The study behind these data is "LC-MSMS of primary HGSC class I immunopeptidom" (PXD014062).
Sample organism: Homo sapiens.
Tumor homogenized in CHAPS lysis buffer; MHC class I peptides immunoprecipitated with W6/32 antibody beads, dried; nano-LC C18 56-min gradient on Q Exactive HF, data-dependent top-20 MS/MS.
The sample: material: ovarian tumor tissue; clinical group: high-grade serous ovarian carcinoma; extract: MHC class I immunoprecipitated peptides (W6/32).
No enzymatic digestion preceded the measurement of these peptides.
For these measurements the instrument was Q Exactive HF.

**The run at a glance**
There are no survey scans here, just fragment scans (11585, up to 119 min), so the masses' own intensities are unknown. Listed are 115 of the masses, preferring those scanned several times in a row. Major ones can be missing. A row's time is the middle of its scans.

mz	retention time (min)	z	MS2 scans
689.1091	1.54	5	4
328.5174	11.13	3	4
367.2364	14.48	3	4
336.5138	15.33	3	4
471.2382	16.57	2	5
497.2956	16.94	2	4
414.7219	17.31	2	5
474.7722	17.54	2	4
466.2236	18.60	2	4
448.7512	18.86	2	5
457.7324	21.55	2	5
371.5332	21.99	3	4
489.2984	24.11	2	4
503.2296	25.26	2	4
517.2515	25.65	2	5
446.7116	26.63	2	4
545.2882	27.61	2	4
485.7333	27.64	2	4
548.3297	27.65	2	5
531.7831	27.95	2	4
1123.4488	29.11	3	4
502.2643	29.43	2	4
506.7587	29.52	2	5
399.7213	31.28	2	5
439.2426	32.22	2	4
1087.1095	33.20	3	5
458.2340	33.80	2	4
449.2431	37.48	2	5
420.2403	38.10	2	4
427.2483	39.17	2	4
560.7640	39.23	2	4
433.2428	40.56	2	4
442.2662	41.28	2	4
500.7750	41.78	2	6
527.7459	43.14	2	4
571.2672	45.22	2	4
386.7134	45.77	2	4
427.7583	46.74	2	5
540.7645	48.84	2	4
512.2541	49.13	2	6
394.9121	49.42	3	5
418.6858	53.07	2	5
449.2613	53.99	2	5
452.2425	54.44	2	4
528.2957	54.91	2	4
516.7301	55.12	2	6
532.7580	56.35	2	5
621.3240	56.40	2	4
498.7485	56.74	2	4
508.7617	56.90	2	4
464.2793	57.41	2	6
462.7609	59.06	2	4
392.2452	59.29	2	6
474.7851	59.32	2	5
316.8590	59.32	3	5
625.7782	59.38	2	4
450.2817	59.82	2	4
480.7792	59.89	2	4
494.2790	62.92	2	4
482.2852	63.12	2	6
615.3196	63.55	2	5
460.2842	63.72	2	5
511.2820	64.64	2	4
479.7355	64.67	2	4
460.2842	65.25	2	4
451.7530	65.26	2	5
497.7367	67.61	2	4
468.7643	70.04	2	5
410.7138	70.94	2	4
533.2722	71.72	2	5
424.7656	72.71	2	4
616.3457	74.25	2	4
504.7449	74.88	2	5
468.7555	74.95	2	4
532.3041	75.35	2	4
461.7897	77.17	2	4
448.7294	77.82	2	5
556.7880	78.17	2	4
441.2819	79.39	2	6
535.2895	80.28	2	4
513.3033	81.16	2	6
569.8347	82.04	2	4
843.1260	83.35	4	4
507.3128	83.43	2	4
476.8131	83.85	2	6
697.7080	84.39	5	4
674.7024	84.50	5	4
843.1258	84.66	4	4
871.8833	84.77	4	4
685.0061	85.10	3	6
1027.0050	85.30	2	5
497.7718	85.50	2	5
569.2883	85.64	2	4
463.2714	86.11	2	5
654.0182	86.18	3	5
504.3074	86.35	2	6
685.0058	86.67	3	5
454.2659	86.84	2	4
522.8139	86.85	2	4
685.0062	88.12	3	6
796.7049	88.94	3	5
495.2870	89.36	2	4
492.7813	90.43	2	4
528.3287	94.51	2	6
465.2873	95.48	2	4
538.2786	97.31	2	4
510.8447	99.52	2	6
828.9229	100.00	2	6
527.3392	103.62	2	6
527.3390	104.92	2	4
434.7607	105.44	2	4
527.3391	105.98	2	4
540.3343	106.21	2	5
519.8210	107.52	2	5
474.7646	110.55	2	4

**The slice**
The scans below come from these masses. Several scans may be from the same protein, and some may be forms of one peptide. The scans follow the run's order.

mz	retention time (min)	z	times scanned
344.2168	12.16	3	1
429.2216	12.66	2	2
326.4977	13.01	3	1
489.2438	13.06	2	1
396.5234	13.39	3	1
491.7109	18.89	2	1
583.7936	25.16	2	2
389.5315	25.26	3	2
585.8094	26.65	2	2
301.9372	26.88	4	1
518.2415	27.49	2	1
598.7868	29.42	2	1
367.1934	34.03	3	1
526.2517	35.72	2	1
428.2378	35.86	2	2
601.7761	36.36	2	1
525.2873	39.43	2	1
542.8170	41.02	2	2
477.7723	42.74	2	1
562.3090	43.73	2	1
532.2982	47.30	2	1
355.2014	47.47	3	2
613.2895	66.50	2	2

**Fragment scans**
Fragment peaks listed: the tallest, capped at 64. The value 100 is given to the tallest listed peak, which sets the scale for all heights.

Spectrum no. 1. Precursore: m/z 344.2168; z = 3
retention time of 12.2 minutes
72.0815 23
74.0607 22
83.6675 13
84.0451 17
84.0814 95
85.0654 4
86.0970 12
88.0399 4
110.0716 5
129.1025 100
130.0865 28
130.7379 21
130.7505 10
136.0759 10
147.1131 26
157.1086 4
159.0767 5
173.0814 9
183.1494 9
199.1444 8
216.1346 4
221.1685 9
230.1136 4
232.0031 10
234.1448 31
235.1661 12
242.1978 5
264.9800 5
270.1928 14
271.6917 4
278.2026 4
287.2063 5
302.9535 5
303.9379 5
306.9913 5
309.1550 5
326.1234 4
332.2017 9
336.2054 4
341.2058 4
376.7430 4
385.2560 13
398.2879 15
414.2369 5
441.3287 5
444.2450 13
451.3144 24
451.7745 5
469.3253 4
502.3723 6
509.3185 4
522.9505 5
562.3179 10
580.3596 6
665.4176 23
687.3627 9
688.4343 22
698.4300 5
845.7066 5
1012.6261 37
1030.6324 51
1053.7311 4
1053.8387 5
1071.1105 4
Shortlist:
#1 RLKATQVSK [99%]
From: Gelsolin (GSN, P06396)
Peak identities: y1 (147.1131), y1 2+ (74.0607), y2 (234.1448), y5 (562.3179), b2 (270.1928), b3 (398.2879), b4 (469.3253), b4 2+ (235.1661), b6 (698.4300), y1-H2O (129.1025), y1-NH3 (130.0865), y2-H2O (216.1346), y4-NH3 (444.2450), b4-H2O (451.3144), b6-NH3 2+ (341.2058), a2 (242.1978), a4 (441.3287), precursor (1030.6324), immonium V (72.0815), immonium Q-NH3 (84.0451), immonium K-NH3 (84.0814), immonium L/I (86.0970)

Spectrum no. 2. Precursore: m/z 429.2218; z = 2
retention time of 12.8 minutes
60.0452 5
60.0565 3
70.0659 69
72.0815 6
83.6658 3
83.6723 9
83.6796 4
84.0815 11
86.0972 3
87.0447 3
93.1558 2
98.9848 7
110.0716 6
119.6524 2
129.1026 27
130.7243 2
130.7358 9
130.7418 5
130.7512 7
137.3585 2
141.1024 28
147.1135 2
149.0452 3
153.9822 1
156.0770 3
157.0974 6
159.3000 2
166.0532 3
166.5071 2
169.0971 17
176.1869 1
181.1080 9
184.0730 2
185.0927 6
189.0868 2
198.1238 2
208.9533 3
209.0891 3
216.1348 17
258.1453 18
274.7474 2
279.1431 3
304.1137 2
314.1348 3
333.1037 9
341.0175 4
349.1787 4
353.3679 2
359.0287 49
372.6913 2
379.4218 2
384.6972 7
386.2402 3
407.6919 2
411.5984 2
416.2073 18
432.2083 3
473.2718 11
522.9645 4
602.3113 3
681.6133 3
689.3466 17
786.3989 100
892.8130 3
Shortlist:
#1 APSESKPAA [99%]
From: Phosphatidate phosphatase LPIN2 (LPIN2, Q92539)
Peak identities: y3 (258.1453), y4 (386.2402), y5 (473.2718), y6 (602.3113), y7 (689.3466), y8 (786.3989), b2 (169.0971), b7 2+ (349.1787), b8 2+ (384.6972), a2 (141.1024), PS-CO internal (157.0974), PS internal (185.0927), SK-H2O internal (198.1238), SK internal (216.1348), SES internal (304.1137), PSE internal (314.1348), SESK internal (432.2083), immonium S (60.0452), immonium P (70.0659), immonium K-NH3 (84.0815)

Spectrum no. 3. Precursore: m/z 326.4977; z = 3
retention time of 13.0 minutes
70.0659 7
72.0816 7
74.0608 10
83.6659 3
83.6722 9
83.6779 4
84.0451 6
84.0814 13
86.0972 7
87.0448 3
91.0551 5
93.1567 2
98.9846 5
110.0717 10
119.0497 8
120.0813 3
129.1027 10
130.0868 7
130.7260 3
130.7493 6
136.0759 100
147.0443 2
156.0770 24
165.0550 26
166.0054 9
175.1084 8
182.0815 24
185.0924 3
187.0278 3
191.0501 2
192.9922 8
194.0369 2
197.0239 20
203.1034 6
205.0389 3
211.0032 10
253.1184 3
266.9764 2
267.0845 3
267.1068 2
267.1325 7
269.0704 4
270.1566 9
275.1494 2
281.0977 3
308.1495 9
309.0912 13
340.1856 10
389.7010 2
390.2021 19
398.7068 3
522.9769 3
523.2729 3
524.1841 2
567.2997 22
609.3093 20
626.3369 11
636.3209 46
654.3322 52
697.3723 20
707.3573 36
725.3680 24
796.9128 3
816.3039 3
Shortlist:
#1 TTARHSAAY [99%]
From: FUN14 domain-containing protein 2 (FUNDC2, Q9BWH2)
Peak identities: y1 (182.0815), y2 (253.1184), b2 (203.1034), b5 (567.2997), b6 (654.3322), b7 (725.3680), b8 2+ (398.7068), b2-H2O (185.0924), b5-H2O 2+ (275.1494), b6-H2O (636.3209), b7-H2O (707.3573), b8-H2O 2+ (389.7010), a1 (74.0608), a2 (175.1084), a6 (626.3369), a7 (697.3723), immonium H (110.0717), immonium Y (136.0759)

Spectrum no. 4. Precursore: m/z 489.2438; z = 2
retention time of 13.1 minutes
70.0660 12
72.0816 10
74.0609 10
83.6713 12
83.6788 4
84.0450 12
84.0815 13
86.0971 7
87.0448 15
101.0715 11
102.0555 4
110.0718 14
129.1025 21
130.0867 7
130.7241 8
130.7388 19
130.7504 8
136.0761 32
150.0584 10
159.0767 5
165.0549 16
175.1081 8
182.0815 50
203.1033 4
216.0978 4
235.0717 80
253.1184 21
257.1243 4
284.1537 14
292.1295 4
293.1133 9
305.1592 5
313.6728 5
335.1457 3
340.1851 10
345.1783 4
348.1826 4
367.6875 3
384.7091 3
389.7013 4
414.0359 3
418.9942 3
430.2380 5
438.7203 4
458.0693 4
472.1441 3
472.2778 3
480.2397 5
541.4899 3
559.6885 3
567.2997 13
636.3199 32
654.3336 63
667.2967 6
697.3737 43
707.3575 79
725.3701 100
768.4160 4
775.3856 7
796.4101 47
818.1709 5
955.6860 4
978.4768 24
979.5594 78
The same neutral mass as scan 3, at another charge and at about the same time. The peaks in common include scan 3's b2, b5, b6, b7, y1 and y2.
Shortlist:
#1 TTARHSAAY [99%]
From: FUN14 domain-containing protein 2 (FUNDC2, Q9BWH2)
Peak identities: y1 (182.0815), y2 (253.1184), y7 (775.3856), y8 2+ (438.7203), b2 (203.1033), b4 (430.2380), b5 (567.2997), b5 2+ (284.1537), b6 (654.3336), b7 (725.3701), b8 (796.4101), b6-H2O (636.3199), b7-H2O (707.3575), b8-H2O 2+ (389.7013), a1 (74.0609), a2 (175.1081), a7 (697.3737), a8 (768.4160), precursor-H2O 2+ (480.2397), SA internal (159.0767), immonium H (110.0718), immonium Y (136.0761)

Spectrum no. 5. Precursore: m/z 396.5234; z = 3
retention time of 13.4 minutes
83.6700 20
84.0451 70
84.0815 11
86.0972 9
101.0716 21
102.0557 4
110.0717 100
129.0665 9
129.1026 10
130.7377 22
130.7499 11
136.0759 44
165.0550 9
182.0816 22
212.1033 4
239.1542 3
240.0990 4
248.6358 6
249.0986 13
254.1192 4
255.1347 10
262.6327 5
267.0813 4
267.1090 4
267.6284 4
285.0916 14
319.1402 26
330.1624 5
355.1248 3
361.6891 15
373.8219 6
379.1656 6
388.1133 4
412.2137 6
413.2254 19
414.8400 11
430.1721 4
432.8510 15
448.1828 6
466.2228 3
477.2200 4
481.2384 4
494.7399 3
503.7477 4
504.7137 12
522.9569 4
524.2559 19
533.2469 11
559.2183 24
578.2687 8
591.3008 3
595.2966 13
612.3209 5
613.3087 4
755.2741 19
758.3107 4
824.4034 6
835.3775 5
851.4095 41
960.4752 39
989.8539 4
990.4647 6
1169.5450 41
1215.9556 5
Shortlist:
#1 QQRQAQEHY [99%]
From: Enkurin domain-containing protein 1 (ENKD1, Q9H0I2)
Peak identities: y1 (182.0816), y2 (319.1402), y3 (448.1828), y7 2+ (466.2228), b3 (413.2254), b5 (612.3209), b8 2+ (503.7477), y3-H2O (430.1721), y4-NH3 (559.2183), y6-NH3 (758.3107), y6-H2O 2+ (379.1656), b2-NH3 (240.0990), b4-NH3 (524.2559), b4-NH3 2+ (262.6327), b5-NH3 (595.2966), b6-H2O 2+ (361.6891), b7-H2O (851.4095), b8-H2O 2+ (494.7399), a1 (101.0716), EH-H2O internal (249.0986), EH internal (267.1090), immonium E-H2O (84.0451), immonium E (102.0557), immonium H (110.0717), immonium Y (136.0759)

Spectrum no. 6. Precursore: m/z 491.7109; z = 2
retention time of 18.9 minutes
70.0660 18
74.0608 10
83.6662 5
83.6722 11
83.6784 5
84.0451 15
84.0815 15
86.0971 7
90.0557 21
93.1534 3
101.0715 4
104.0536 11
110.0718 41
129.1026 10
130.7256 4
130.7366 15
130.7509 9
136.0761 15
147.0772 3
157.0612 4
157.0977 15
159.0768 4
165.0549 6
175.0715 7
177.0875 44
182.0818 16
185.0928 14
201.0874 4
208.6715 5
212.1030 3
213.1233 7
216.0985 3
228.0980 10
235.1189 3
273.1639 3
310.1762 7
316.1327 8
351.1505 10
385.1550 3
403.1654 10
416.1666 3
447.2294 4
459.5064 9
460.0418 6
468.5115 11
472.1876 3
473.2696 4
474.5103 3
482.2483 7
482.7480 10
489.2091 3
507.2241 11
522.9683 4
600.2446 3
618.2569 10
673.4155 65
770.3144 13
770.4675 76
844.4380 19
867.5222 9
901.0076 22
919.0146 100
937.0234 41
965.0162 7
Shortlist:
#1 SPMSSQTSSA [99%]
From: Angiomotin-like protein 1 (AMOTL1, Q8IY63)
Peak identities: y1 (90.0557), y2 (177.0875), b2 (185.0928), b3 (316.1327), b4 (403.1654), b6 (618.2569), y2-H2O (159.0768), b4-H2O (385.1550), b5-H2O (472.1876), b6-H2O (600.2446), a2 (157.0977), immonium P (70.0660), immonium T (74.0608), immonium Q-NH3 (84.0451), immonium Q (101.0715), immonium M (104.0536)

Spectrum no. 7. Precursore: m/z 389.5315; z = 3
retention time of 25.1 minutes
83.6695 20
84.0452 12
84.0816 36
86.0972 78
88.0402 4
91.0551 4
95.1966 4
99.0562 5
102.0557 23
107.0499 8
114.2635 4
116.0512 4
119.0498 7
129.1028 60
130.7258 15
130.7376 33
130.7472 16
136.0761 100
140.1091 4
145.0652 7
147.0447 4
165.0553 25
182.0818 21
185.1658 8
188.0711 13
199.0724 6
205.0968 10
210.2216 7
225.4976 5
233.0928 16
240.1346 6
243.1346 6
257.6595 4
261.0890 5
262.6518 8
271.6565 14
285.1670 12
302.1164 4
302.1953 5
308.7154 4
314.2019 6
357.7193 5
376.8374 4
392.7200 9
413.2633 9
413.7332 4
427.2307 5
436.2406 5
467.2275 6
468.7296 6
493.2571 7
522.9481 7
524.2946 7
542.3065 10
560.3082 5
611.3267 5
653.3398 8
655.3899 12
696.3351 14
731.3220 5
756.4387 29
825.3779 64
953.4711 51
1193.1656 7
Shortlist:
#1 RQKELESNY [99%]
From: Protein OS-9 (OS9, Q13438)
Peak identities: y1 (182.0818), b2 (285.1670), b3 (413.2633), b4 (542.3065), b4 2+ (271.6565), b5 (655.3899), b6 2+ (392.7200), b7 2+ (436.2406), b8 2+ (493.2571), b4-H2O (524.2946), b4-H2O 2+ (262.6518), b7-H2O 2+ (427.2307), immonium E-H2O (84.0452), immonium K-NH3 (84.0816), immonium L/I (86.0972), immonium E (102.0557), immonium Y (136.0761)

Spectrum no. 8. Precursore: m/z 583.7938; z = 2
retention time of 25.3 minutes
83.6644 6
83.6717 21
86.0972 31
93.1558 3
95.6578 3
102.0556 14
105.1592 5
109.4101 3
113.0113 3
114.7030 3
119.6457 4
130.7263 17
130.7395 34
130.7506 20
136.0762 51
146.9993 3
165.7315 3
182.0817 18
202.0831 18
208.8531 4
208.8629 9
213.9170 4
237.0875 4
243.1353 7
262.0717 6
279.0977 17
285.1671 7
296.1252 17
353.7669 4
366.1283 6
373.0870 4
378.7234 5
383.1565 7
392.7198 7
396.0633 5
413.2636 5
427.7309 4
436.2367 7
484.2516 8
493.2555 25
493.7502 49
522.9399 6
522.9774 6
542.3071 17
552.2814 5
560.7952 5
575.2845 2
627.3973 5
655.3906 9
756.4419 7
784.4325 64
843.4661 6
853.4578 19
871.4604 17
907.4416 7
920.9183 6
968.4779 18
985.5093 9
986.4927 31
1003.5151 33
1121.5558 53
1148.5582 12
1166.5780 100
Same neutral mass as scan 7, at another charge and at about the same time. Recurring here: scan 7's b2, b3, b4, b5, b6 2+, b7 2+, b8 2+ and y1.
Shortlist:
#1 RQKELESNY [99%]
From: Protein OS-9 (OS9, Q13438)
Peak identities: y1 (182.0817), y2 (296.1252), y3 (383.1565), b2 (285.1671), b3 (413.2636), b4 (542.3071), b5 (655.3906), b6 (784.4325), b6 2+ (392.7198), b7 (871.4604), b7 2+ (436.2367), b8 (985.5093), b8 2+ (493.2555), y2-NH3 (279.0977), y3-NH3 (366.1283), b7-H2O (853.4578), b8-NH3 (968.4779), b8-H2O 2+ (484.2516), a5 (627.3973), a6 (756.4419), a7 (843.4661), precursor-NH3 2+ (575.2845), precursor (1166.5780), immonium L/I (86.0972), immonium E (102.0556), immonium Y (136.0762)

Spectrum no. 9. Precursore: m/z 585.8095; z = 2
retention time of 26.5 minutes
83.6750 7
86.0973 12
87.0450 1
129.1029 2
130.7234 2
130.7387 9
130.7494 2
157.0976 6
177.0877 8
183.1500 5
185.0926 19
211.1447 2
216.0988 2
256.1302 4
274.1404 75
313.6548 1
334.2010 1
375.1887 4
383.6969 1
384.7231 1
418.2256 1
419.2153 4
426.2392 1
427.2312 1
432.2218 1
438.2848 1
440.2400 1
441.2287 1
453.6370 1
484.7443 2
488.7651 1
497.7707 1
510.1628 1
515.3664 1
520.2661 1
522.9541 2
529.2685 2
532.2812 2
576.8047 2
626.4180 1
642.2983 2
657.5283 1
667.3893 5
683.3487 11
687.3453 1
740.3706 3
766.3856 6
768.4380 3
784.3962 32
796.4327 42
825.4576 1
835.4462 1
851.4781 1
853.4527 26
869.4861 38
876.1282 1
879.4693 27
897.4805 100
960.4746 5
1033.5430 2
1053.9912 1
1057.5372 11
Shortlist:
#1 LPARTQETPSA [99%]
From: Spectrin beta chain, non-erythrocytic 1 (SPTBN1, Q01082)
Peak identities: y2 (177.0877), y3 (274.1404), y4 (375.1887), y9 (960.4746), y10 (1057.5372), y10 2+ (529.2685), b2 (211.1447), b4 (438.2848), b6 (667.3893), b6 2+ (334.2010), b7 (796.4327), b8 (897.4805), b9 2+ (497.7707), y3-H2O (256.1302), y10-H2O 2+ (520.2661), b8-H2O (879.4693), b8-H2O 2+ (440.2400), b9-H2O 2+ (488.7651), b10-H2O 2+ (532.2812), a2 (183.1500), a7 (768.4380), a8 (869.4861), precursor-H2O 2+ (576.8047), PS-CO internal (157.0976), PS internal (185.0926), PARTQE internal (683.3487), immonium L/I (86.0973)

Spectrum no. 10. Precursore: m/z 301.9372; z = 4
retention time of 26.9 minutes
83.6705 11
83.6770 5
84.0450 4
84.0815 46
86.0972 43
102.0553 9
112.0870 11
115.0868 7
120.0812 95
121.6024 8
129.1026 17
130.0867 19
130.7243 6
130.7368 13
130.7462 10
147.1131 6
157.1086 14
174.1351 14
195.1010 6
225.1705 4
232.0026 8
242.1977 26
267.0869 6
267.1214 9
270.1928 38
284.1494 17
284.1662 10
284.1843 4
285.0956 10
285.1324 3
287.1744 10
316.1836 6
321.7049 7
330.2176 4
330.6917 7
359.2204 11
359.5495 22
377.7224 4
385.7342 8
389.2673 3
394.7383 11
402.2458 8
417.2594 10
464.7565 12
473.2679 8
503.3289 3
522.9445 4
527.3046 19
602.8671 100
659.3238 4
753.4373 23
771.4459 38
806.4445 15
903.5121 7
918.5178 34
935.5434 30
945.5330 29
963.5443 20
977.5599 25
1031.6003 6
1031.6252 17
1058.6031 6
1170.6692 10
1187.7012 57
Shortlist:
#1 RLFERSRIK [99%]
From: Spectrin beta chain, non-erythrocytic 1 (SPTBN1, Q01082) (or a close relative)
Peak identities: y1 (147.1131), y4 (503.3289), y5 2+ (330.2176), y6 2+ (394.7383), y7 (935.5434), b2 (270.1928), b3 (417.2594), b7 (945.5330), b7 2+ (473.2679), b8 (1058.6031), y1-H2O (129.1026), y1-NH3 (130.0867), y5-NH3 2+ (321.7049), y6-NH3 (771.4459), y6-H2O 2+ (385.7342), y7-NH3 (918.5178), y8-NH3 (1031.6003), b7-NH3 2+ (464.7565), a2 (242.1977), a3 (389.2673), precursor 3+ (402.2458), precursor 2+ (602.8671), immonium E-H2O (84.0450), immonium K-NH3 (84.0815), immonium L/I (86.0972), immonium E (102.0553), immonium R-NH3 (112.0870), immonium F (120.0812)

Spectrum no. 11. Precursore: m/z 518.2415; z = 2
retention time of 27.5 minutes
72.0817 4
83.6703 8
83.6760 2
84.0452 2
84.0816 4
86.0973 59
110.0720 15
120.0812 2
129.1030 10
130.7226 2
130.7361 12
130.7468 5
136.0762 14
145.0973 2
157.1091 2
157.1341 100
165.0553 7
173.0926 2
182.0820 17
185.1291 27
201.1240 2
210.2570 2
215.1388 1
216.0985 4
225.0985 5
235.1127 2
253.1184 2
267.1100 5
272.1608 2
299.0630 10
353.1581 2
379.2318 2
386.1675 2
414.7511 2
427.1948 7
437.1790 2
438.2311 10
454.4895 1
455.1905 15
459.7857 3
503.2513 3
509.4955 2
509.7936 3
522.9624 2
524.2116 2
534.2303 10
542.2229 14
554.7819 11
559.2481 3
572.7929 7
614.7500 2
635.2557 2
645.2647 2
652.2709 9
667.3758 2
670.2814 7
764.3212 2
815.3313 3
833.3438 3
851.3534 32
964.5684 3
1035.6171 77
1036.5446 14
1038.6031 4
Shortlist:
#1 ALSTEHSQY [95%]
From: Tetratricopeptide repeat protein 8 (TTC8, Q8TAM2)
Peak identities: y1 (182.0820), y4 (534.2303), y6 (764.3212), y7 (851.3534), b2 (185.1291), b3 (272.1608), y5-H2O (645.2647), y7-H2O (833.3438), a2 (157.1341), LS internal (201.1240), SQ internal (216.0985), HS internal (225.0985), EH internal (267.1100), HSQ internal (353.1581), STEH internal (455.1905), immonium E-H2O (84.0452), immonium L/I (86.0973), immonium H (110.0720), immonium Y (136.0762)

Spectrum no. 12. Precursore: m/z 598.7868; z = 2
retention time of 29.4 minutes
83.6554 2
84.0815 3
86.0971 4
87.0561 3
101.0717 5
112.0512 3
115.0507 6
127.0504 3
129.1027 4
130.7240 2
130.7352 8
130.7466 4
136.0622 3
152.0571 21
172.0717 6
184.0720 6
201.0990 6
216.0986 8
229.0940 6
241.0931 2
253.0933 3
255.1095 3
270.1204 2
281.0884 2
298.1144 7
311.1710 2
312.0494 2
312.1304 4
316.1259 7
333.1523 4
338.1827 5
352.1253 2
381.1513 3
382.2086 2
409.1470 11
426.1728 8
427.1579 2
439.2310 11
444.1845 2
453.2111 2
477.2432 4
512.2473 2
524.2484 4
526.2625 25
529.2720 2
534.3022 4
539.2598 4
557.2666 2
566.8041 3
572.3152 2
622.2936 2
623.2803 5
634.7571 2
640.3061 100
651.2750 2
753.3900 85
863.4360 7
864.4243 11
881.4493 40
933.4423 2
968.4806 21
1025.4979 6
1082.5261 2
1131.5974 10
Shortlist:
#1 GGGGSQINSTRY [99%]
From: mRNA decay activator protein ZFP36L2 (ZFP36L2, P47974)
Peak identities: y2 (338.1827), y3 (439.2310), y4 (526.2625), y5 (640.3061), y6 (753.3900), y7 (881.4493), y8 (968.4806), y9 (1025.4979), y10 (1082.5261), b2 (115.0507), b3 (172.0717), b4 (229.0940), b5 (316.1259), b6 (444.1845), b7 (557.2666), y5-H2O (622.2936), y5-NH3 (623.2803), y7-H2O (863.4360), y7-NH3 (864.4243), b5-H2O (298.1144), b6-H2O (426.1728), b6-NH3 (427.1579), b7-H2O (539.2598), a2 (87.0561), a4 (201.0990), a7 (529.2720), SQ internal (216.0986), immonium L/I (86.0971), immonium Q (101.0717)

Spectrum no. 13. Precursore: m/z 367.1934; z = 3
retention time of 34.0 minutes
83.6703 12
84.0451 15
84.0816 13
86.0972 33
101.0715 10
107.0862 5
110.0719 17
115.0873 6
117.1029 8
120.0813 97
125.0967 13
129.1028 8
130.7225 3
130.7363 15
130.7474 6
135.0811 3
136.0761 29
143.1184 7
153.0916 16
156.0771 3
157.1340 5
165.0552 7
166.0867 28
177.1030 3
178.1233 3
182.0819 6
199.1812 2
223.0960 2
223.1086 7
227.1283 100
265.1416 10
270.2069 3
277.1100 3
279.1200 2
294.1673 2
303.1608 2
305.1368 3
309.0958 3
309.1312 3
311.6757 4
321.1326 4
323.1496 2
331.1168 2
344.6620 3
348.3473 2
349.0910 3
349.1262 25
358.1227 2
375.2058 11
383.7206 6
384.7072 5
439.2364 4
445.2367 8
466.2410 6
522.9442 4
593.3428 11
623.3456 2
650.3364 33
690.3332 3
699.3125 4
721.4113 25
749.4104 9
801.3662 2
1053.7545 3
Shortlist:
#1 VQHREVQGF [98%]
From: Gelsolin (GSN, P06396)
Peak identities: y1 (166.0867), y2 (223.1086), b5 (650.3364), b6 (749.4104), b6 2+ (375.2058), b7 2+ (439.2364), a6 (721.4113), immonium E-H2O (84.0451), immonium Q (101.0715), immonium H (110.0719), immonium F (120.0813)

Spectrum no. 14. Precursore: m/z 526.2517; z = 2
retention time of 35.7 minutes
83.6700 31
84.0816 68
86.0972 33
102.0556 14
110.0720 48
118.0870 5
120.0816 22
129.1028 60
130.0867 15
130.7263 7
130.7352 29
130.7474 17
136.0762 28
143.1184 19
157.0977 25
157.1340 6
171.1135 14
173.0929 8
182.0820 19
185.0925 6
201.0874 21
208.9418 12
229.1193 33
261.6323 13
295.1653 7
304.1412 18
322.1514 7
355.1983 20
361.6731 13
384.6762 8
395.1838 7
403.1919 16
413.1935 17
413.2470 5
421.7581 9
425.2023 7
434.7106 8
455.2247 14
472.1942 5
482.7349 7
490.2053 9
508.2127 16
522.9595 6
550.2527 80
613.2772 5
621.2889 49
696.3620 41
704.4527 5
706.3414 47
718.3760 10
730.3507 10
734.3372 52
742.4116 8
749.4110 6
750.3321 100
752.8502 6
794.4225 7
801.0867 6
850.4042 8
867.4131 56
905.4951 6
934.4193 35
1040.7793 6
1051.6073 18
Shortlist:
#1 SPHFQHAEV [99%]
From: Angiomotin-like protein 2 (AMOTL2, Q9Y2J4)
Peak identities: y1 (118.0870), y4 (455.2247), y6 (730.3507), y7 (867.4131), y8 2+ (482.7349), b2 (185.0925), b3 (322.1514), b6 (734.3372), b7 2+ (403.1919), b8 (934.4193), y2-H2O (229.1193), y7-H2O 2+ (425.2023), b3-H2O (304.1412), a2 (157.0977), a6 (706.3414), HFQ internal (413.1935), HFQH internal (550.2527), immonium E (102.0556), immonium H (110.0720), immonium F (120.0816)

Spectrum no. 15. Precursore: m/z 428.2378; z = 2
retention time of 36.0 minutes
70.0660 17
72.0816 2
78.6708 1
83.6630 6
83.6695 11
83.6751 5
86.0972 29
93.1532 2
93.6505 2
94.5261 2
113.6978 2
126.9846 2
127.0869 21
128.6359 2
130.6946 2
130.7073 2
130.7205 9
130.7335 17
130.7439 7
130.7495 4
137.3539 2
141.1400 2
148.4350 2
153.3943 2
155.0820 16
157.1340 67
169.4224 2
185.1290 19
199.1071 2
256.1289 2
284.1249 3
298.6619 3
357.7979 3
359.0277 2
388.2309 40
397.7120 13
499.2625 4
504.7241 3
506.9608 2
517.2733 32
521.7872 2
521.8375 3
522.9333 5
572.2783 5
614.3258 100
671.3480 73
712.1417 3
Shortlist:
#1 ALGPEGGRV [99%]
From: Transcription factor SOX-17 (SOX17, Q9H6I2)
Peak identities: y4 (388.2309), y5 (517.2733), y6 (614.3258), y7 (671.3480), b2 (185.1290), y5-H2O (499.2625), y6-H2O 2+ (298.6619), a2 (157.1340), GP-CO internal (127.0869), GP internal (155.0820), GPE internal (284.1249), immonium P (70.0660), immonium V (72.0816), immonium L/I (86.0972)

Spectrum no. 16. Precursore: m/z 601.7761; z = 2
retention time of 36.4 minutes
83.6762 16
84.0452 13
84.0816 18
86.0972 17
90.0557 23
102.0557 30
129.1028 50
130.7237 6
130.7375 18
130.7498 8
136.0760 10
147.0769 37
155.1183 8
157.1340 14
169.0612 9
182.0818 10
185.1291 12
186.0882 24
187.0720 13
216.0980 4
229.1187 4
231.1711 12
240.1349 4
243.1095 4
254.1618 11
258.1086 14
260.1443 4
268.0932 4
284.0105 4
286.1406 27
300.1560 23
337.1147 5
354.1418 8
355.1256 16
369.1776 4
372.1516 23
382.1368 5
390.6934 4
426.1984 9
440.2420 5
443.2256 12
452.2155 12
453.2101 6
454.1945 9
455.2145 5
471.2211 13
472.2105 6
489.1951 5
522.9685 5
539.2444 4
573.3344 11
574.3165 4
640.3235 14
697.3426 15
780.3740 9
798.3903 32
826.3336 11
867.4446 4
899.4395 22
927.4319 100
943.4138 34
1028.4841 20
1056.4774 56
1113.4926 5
Shortlist:
#1 RPWAEGTEEGA [99%]
From: Protein OS-9 (OS9, Q13438)
Peak identities: y1 (90.0557), y2 (147.0769), b2 (254.1618), b3 (440.2420), b5 (640.3235), b6 (697.3426), b7 (798.3903), b8 (927.4319), b9 (1056.4774), b10 (1113.4926), y3-H2O (258.1086), b7-H2O (780.3740), b7-H2O 2+ (390.6934), b8-H2O 2+ (455.2145), a8 (899.4395), a9 (1028.4841), immonium E-H2O (84.0452), immonium E (102.0557)

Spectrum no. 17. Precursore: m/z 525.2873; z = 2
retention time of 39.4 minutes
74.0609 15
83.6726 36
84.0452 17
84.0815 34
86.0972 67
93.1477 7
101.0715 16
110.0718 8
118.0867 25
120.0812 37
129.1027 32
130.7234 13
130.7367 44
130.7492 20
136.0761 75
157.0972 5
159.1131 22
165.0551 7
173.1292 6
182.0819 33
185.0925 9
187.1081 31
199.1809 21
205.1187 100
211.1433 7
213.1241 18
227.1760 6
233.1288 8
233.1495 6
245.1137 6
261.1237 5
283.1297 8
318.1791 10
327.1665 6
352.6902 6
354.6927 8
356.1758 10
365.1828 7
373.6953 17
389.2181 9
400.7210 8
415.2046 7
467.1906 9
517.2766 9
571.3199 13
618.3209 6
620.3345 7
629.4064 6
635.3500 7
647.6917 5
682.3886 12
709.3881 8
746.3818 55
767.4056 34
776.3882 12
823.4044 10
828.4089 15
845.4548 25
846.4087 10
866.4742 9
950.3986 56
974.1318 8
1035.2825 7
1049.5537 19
Shortlist:
#1 YPKQTQVSV [95%]
From: Gelsolin (GSN, P06396)
Peak identities: y1 (118.0867), y2 (205.1187), b2 (261.1237), b3 (389.2181), b4 (517.2766), b5 (618.3209), b6 (746.3818), b6 2+ (373.6953), b7 (845.4548), y2-H2O (187.1081), b6-NH3 2+ (365.1828), a2 (233.1288), PKQTQV internal (682.3886), immonium T (74.0609), immonium Q-NH3 (84.0452), immonium K-NH3 (84.0815), immonium Q (101.0715), immonium Y (136.0761)

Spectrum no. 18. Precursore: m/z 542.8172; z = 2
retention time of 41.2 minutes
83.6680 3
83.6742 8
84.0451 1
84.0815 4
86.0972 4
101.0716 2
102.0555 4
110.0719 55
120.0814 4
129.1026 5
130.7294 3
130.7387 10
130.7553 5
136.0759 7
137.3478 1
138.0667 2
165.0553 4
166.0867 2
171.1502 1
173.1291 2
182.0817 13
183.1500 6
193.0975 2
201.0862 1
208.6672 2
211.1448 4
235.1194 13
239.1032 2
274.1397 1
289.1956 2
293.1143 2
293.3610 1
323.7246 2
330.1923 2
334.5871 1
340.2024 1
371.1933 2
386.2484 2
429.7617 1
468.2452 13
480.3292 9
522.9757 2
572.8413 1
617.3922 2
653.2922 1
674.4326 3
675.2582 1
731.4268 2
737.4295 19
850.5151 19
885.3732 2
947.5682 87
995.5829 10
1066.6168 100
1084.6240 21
Shortlist:
#1 HPLLRPPPSA [99%]
From: Protein OS-9 (OS9, Q13438)
Peak identities: y3 (274.1397), y4 (371.1933), y5 (468.2452), y7 (737.4295), y8 (850.5151), y9 (947.5682), b2 (235.1194), b5 (617.3922), b9 (995.5829), b3-H2O (330.1923), precursor (1084.6240), PL-CO internal (183.1500), PL internal (211.1448), PLLR internal (480.3292), PLLRPP internal (674.4326), immonium L/I (86.0972), immonium H (110.0719)

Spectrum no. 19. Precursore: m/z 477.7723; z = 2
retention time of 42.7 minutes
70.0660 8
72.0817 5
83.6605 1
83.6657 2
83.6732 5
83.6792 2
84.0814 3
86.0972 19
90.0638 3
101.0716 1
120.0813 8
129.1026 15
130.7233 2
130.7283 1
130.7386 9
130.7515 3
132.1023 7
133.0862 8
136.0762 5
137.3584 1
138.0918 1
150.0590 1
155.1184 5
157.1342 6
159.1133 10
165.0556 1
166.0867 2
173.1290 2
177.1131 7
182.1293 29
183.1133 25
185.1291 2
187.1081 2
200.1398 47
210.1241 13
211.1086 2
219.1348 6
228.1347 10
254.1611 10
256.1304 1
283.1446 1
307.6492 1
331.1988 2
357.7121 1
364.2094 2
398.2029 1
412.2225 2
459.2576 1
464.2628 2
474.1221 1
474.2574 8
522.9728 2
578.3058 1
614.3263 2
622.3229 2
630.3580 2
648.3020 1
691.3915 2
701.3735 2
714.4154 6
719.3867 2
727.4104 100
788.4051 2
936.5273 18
Shortlist:
#1 QVPRPGTSL [90%]
From: Tetratricopeptide repeat protein 8 (TTC8, Q8TAM2)
Peak identities: y1 (132.1023), y2 (219.1348), y5 (474.2574), y6 (630.3580), y7 (727.4104), y7 2+ (364.2094), b2 (228.1347), b8 2+ (412.2225), b2-H2O (210.1241), b2-NH3 (211.1086), b4-NH3 (464.2628), b7-NH3 (719.3867), a1 (101.0716), a2 (200.1398), PR internal (254.1611), PGT internal (256.1304), immonium P (70.0660), immonium V (72.0817), immonium L/I (86.0972)

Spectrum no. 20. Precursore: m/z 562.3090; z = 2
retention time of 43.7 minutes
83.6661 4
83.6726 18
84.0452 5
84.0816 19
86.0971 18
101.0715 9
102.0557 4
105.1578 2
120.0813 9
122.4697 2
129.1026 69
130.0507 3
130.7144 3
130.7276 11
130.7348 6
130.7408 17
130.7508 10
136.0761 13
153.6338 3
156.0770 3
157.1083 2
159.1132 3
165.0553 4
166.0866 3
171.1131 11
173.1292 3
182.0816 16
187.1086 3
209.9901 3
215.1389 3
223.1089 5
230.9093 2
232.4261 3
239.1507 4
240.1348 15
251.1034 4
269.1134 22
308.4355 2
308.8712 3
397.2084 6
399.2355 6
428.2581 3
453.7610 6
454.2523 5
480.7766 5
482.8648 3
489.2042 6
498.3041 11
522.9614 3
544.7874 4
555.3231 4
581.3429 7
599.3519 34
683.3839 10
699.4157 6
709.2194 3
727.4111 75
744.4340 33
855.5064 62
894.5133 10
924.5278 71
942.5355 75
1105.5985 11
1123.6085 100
Shortlist:
#1 [Acetyl]-SIRVTQKSY [99%]
From: Keratin, type II cytoskeletal 8 (KRT8, P05787) (or a close relative)
Peak identities: y1 (182.0816), y2 (269.1134), y3 (397.2084), b1 (130.0507), b3 (399.2355), b4 (498.3041), b5 (599.3519), b6 (727.4111), b7 (855.5064), b7 2+ (428.2581), b8 (942.5355), y2-H2O (251.1034), b5-H2O (581.3429), b8-H2O (924.5278), a1 (102.0557), a2 (215.1389), a6 (699.4157), precursor (1123.6085), immonium Q-NH3 (84.0452), immonium K-NH3 (84.0816), immonium L/I (86.0971), immonium Q (101.0715), immonium Y (136.0761)

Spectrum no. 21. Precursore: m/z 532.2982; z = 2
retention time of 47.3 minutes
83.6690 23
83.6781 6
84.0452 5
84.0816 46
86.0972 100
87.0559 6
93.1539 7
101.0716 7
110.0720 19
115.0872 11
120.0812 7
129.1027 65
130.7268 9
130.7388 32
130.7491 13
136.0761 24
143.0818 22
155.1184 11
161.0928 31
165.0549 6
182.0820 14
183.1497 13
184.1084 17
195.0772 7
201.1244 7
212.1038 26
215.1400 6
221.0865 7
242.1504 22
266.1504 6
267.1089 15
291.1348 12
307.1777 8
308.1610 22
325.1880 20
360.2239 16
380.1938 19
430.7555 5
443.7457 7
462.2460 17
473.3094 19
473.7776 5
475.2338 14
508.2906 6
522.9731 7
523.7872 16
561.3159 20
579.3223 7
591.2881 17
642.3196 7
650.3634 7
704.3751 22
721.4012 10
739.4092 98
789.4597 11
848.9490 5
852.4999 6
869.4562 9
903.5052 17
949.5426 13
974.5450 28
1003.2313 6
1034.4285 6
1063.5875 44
Shortlist:
#1 NPLHELKAAA [99%]
From: Zinc transporter ZIP6 (SLC39A6, Q13433)
Peak identities: y2 (161.0928), y4 (360.2239), y5 (473.3094), y7 (739.4092), y8 (852.4999), y9 (949.5426), b2 (212.1038), b3 (325.1880), b4 (462.2460), b5 (591.2881), b6 (704.3751), b8 (903.5052), b9 (974.5450), y2-H2O (143.0818), y7-H2O (721.4012), b2-NH3 (195.0772), b3-H2O (307.1777), b3-NH3 (308.1610), b8-NH3 2+ (443.7457), a1 (87.0559), a2 (184.1084), precursor-NH3 2+ (523.7872), precursor (1063.5875), HE internal (267.1089), LHE internal (380.1938), HELK internal (508.2906), immonium E-H2O (84.0452), immonium K-NH3 (84.0816), immonium L/I (86.0972), immonium H (110.0720)

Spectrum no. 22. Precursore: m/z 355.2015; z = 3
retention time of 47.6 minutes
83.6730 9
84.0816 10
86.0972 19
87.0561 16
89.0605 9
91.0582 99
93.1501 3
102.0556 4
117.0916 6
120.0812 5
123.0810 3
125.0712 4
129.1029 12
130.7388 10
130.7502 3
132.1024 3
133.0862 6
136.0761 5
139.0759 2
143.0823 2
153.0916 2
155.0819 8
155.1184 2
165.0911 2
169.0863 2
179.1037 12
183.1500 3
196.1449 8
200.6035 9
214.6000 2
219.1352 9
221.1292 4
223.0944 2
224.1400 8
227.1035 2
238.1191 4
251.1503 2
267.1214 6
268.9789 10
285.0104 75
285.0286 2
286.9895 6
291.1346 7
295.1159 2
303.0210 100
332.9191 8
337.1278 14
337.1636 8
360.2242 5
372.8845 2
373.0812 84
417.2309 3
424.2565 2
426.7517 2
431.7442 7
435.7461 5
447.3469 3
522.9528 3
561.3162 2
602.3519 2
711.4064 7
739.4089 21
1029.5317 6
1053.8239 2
Shortlist:
#1 NPLHELKAAA [90%]
From: Zinc transporter ZIP6 (SLC39A6, Q13433)
Peak identities: y4 (360.2242), y6 (602.3519), y7 (739.4089), y8 2+ (426.7517), y2-H2O (143.0823), a1 (87.0561), immonium K-NH3 (84.0816), immonium L/I (86.0972), immonium E (102.0556)

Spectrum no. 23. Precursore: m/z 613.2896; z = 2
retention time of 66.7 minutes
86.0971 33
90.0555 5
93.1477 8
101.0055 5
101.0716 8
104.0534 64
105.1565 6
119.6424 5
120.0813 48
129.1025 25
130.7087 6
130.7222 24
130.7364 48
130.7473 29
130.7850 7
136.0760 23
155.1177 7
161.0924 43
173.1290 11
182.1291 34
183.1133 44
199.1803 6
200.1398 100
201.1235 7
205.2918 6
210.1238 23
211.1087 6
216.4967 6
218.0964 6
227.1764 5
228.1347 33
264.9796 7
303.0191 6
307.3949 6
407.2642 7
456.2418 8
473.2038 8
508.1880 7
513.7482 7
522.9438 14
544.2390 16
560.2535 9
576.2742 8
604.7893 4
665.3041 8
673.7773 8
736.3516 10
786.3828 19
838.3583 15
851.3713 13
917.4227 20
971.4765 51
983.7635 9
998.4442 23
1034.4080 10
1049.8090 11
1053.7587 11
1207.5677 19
Shortlist:
#1 QVFDAKNMMAA [99%]
From: Tubulin beta chain (TUBB, P07437)
Peak identities: y1 (90.0555), y2 (161.0924), y6 (665.3041), y7 (736.3516), y8 (851.3713), y9 (998.4442), b2 (228.1347), b2-H2O (210.1238), b2-NH3 (211.1087), b4-NH3 (473.2038), b5-NH3 (544.2390), b7-NH3 (786.3828), b8-NH3 (917.4227), b10-NH3 2+ (560.2535), a1 (101.0716), a2 (200.1398), immonium M (104.0534), immonium F (120.0813)

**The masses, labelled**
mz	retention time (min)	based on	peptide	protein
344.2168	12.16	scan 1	RLKATQVSK	GSN
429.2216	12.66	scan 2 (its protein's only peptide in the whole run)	APSESKPAA	LPIN2 (rests on one peptide)
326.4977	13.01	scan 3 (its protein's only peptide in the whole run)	TTARHSAAY	FUNDC2 (rests on one peptide)
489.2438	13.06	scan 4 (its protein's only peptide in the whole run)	TTARHSAAY	FUNDC2 (rests on one peptide)
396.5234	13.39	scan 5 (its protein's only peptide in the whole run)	QQRQAQEHY	ENKD1 (rests on one peptide)
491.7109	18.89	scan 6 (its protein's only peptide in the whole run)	SPMSSQTSSA	AMOTL1 (rests on one peptide)
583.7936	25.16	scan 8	RQKELESNY	OS9
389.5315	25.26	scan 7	RQKELESNY	OS9
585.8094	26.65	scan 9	LPARTQETPSA	SPTBN1
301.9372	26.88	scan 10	RLFERSRIK	SPTBN1 (or a close relative)
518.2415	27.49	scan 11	ALSTEHSQY	TTC8
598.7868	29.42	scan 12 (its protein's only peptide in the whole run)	GGGGSQINSTRY	ZFP36L2 (rests on one peptide)
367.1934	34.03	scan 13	VQHREVQGF	GSN
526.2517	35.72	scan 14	SPHFQHAEV	AMOTL2
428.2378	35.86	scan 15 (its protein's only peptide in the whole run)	ALGPEGGRV	SOX17 (rests on one peptide)
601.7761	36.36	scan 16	RPWAEGTEEGA	OS9
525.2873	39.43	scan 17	YPKQTQVSV	GSN
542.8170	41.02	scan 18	HPLLRPPPSA	OS9
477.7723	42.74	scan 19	QVPRPGTSL	TTC8
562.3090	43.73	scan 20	[Acetyl]-SIRVTQKSY	KRT8 (or a close relative)
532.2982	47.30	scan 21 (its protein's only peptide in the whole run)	NPLHELKAAA	SLC39A6 (rests on one peptide)
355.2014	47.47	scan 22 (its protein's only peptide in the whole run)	NPLHELKAAA	SLC39A6 (rests on one peptide)
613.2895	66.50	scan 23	QVFDAKNMMAA	TUBB

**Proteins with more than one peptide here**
- Scans 1, 13 and 17: 3 peptides of Gelsolin (GSN, P06396). These scans cover residues 144-152, 237-245 and 371-379 of its 782 residues.
- Scans 7, 8, 16 and 18: 3 peptides of Protein OS-9 (OS9, Q13438). These scans cover residues 230-239, 597-607 and 639-647 of its 667 residues.
- Scans 9 and 10: 2 peptides of Spectrin beta chain, non-erythrocytic 1 (SPTBN1, Q01082). These scans cover residues 38-46 and 2188-2198 of its 2364 residues. 1 of the peptides could also come from a close relative.
- Scans 11 and 19: 2 peptides of Tetratricopeptide repeat protein 8 (TTC8, Q8TAM2). These scans cover residues 86-94 and 240-248 of its 541 residues.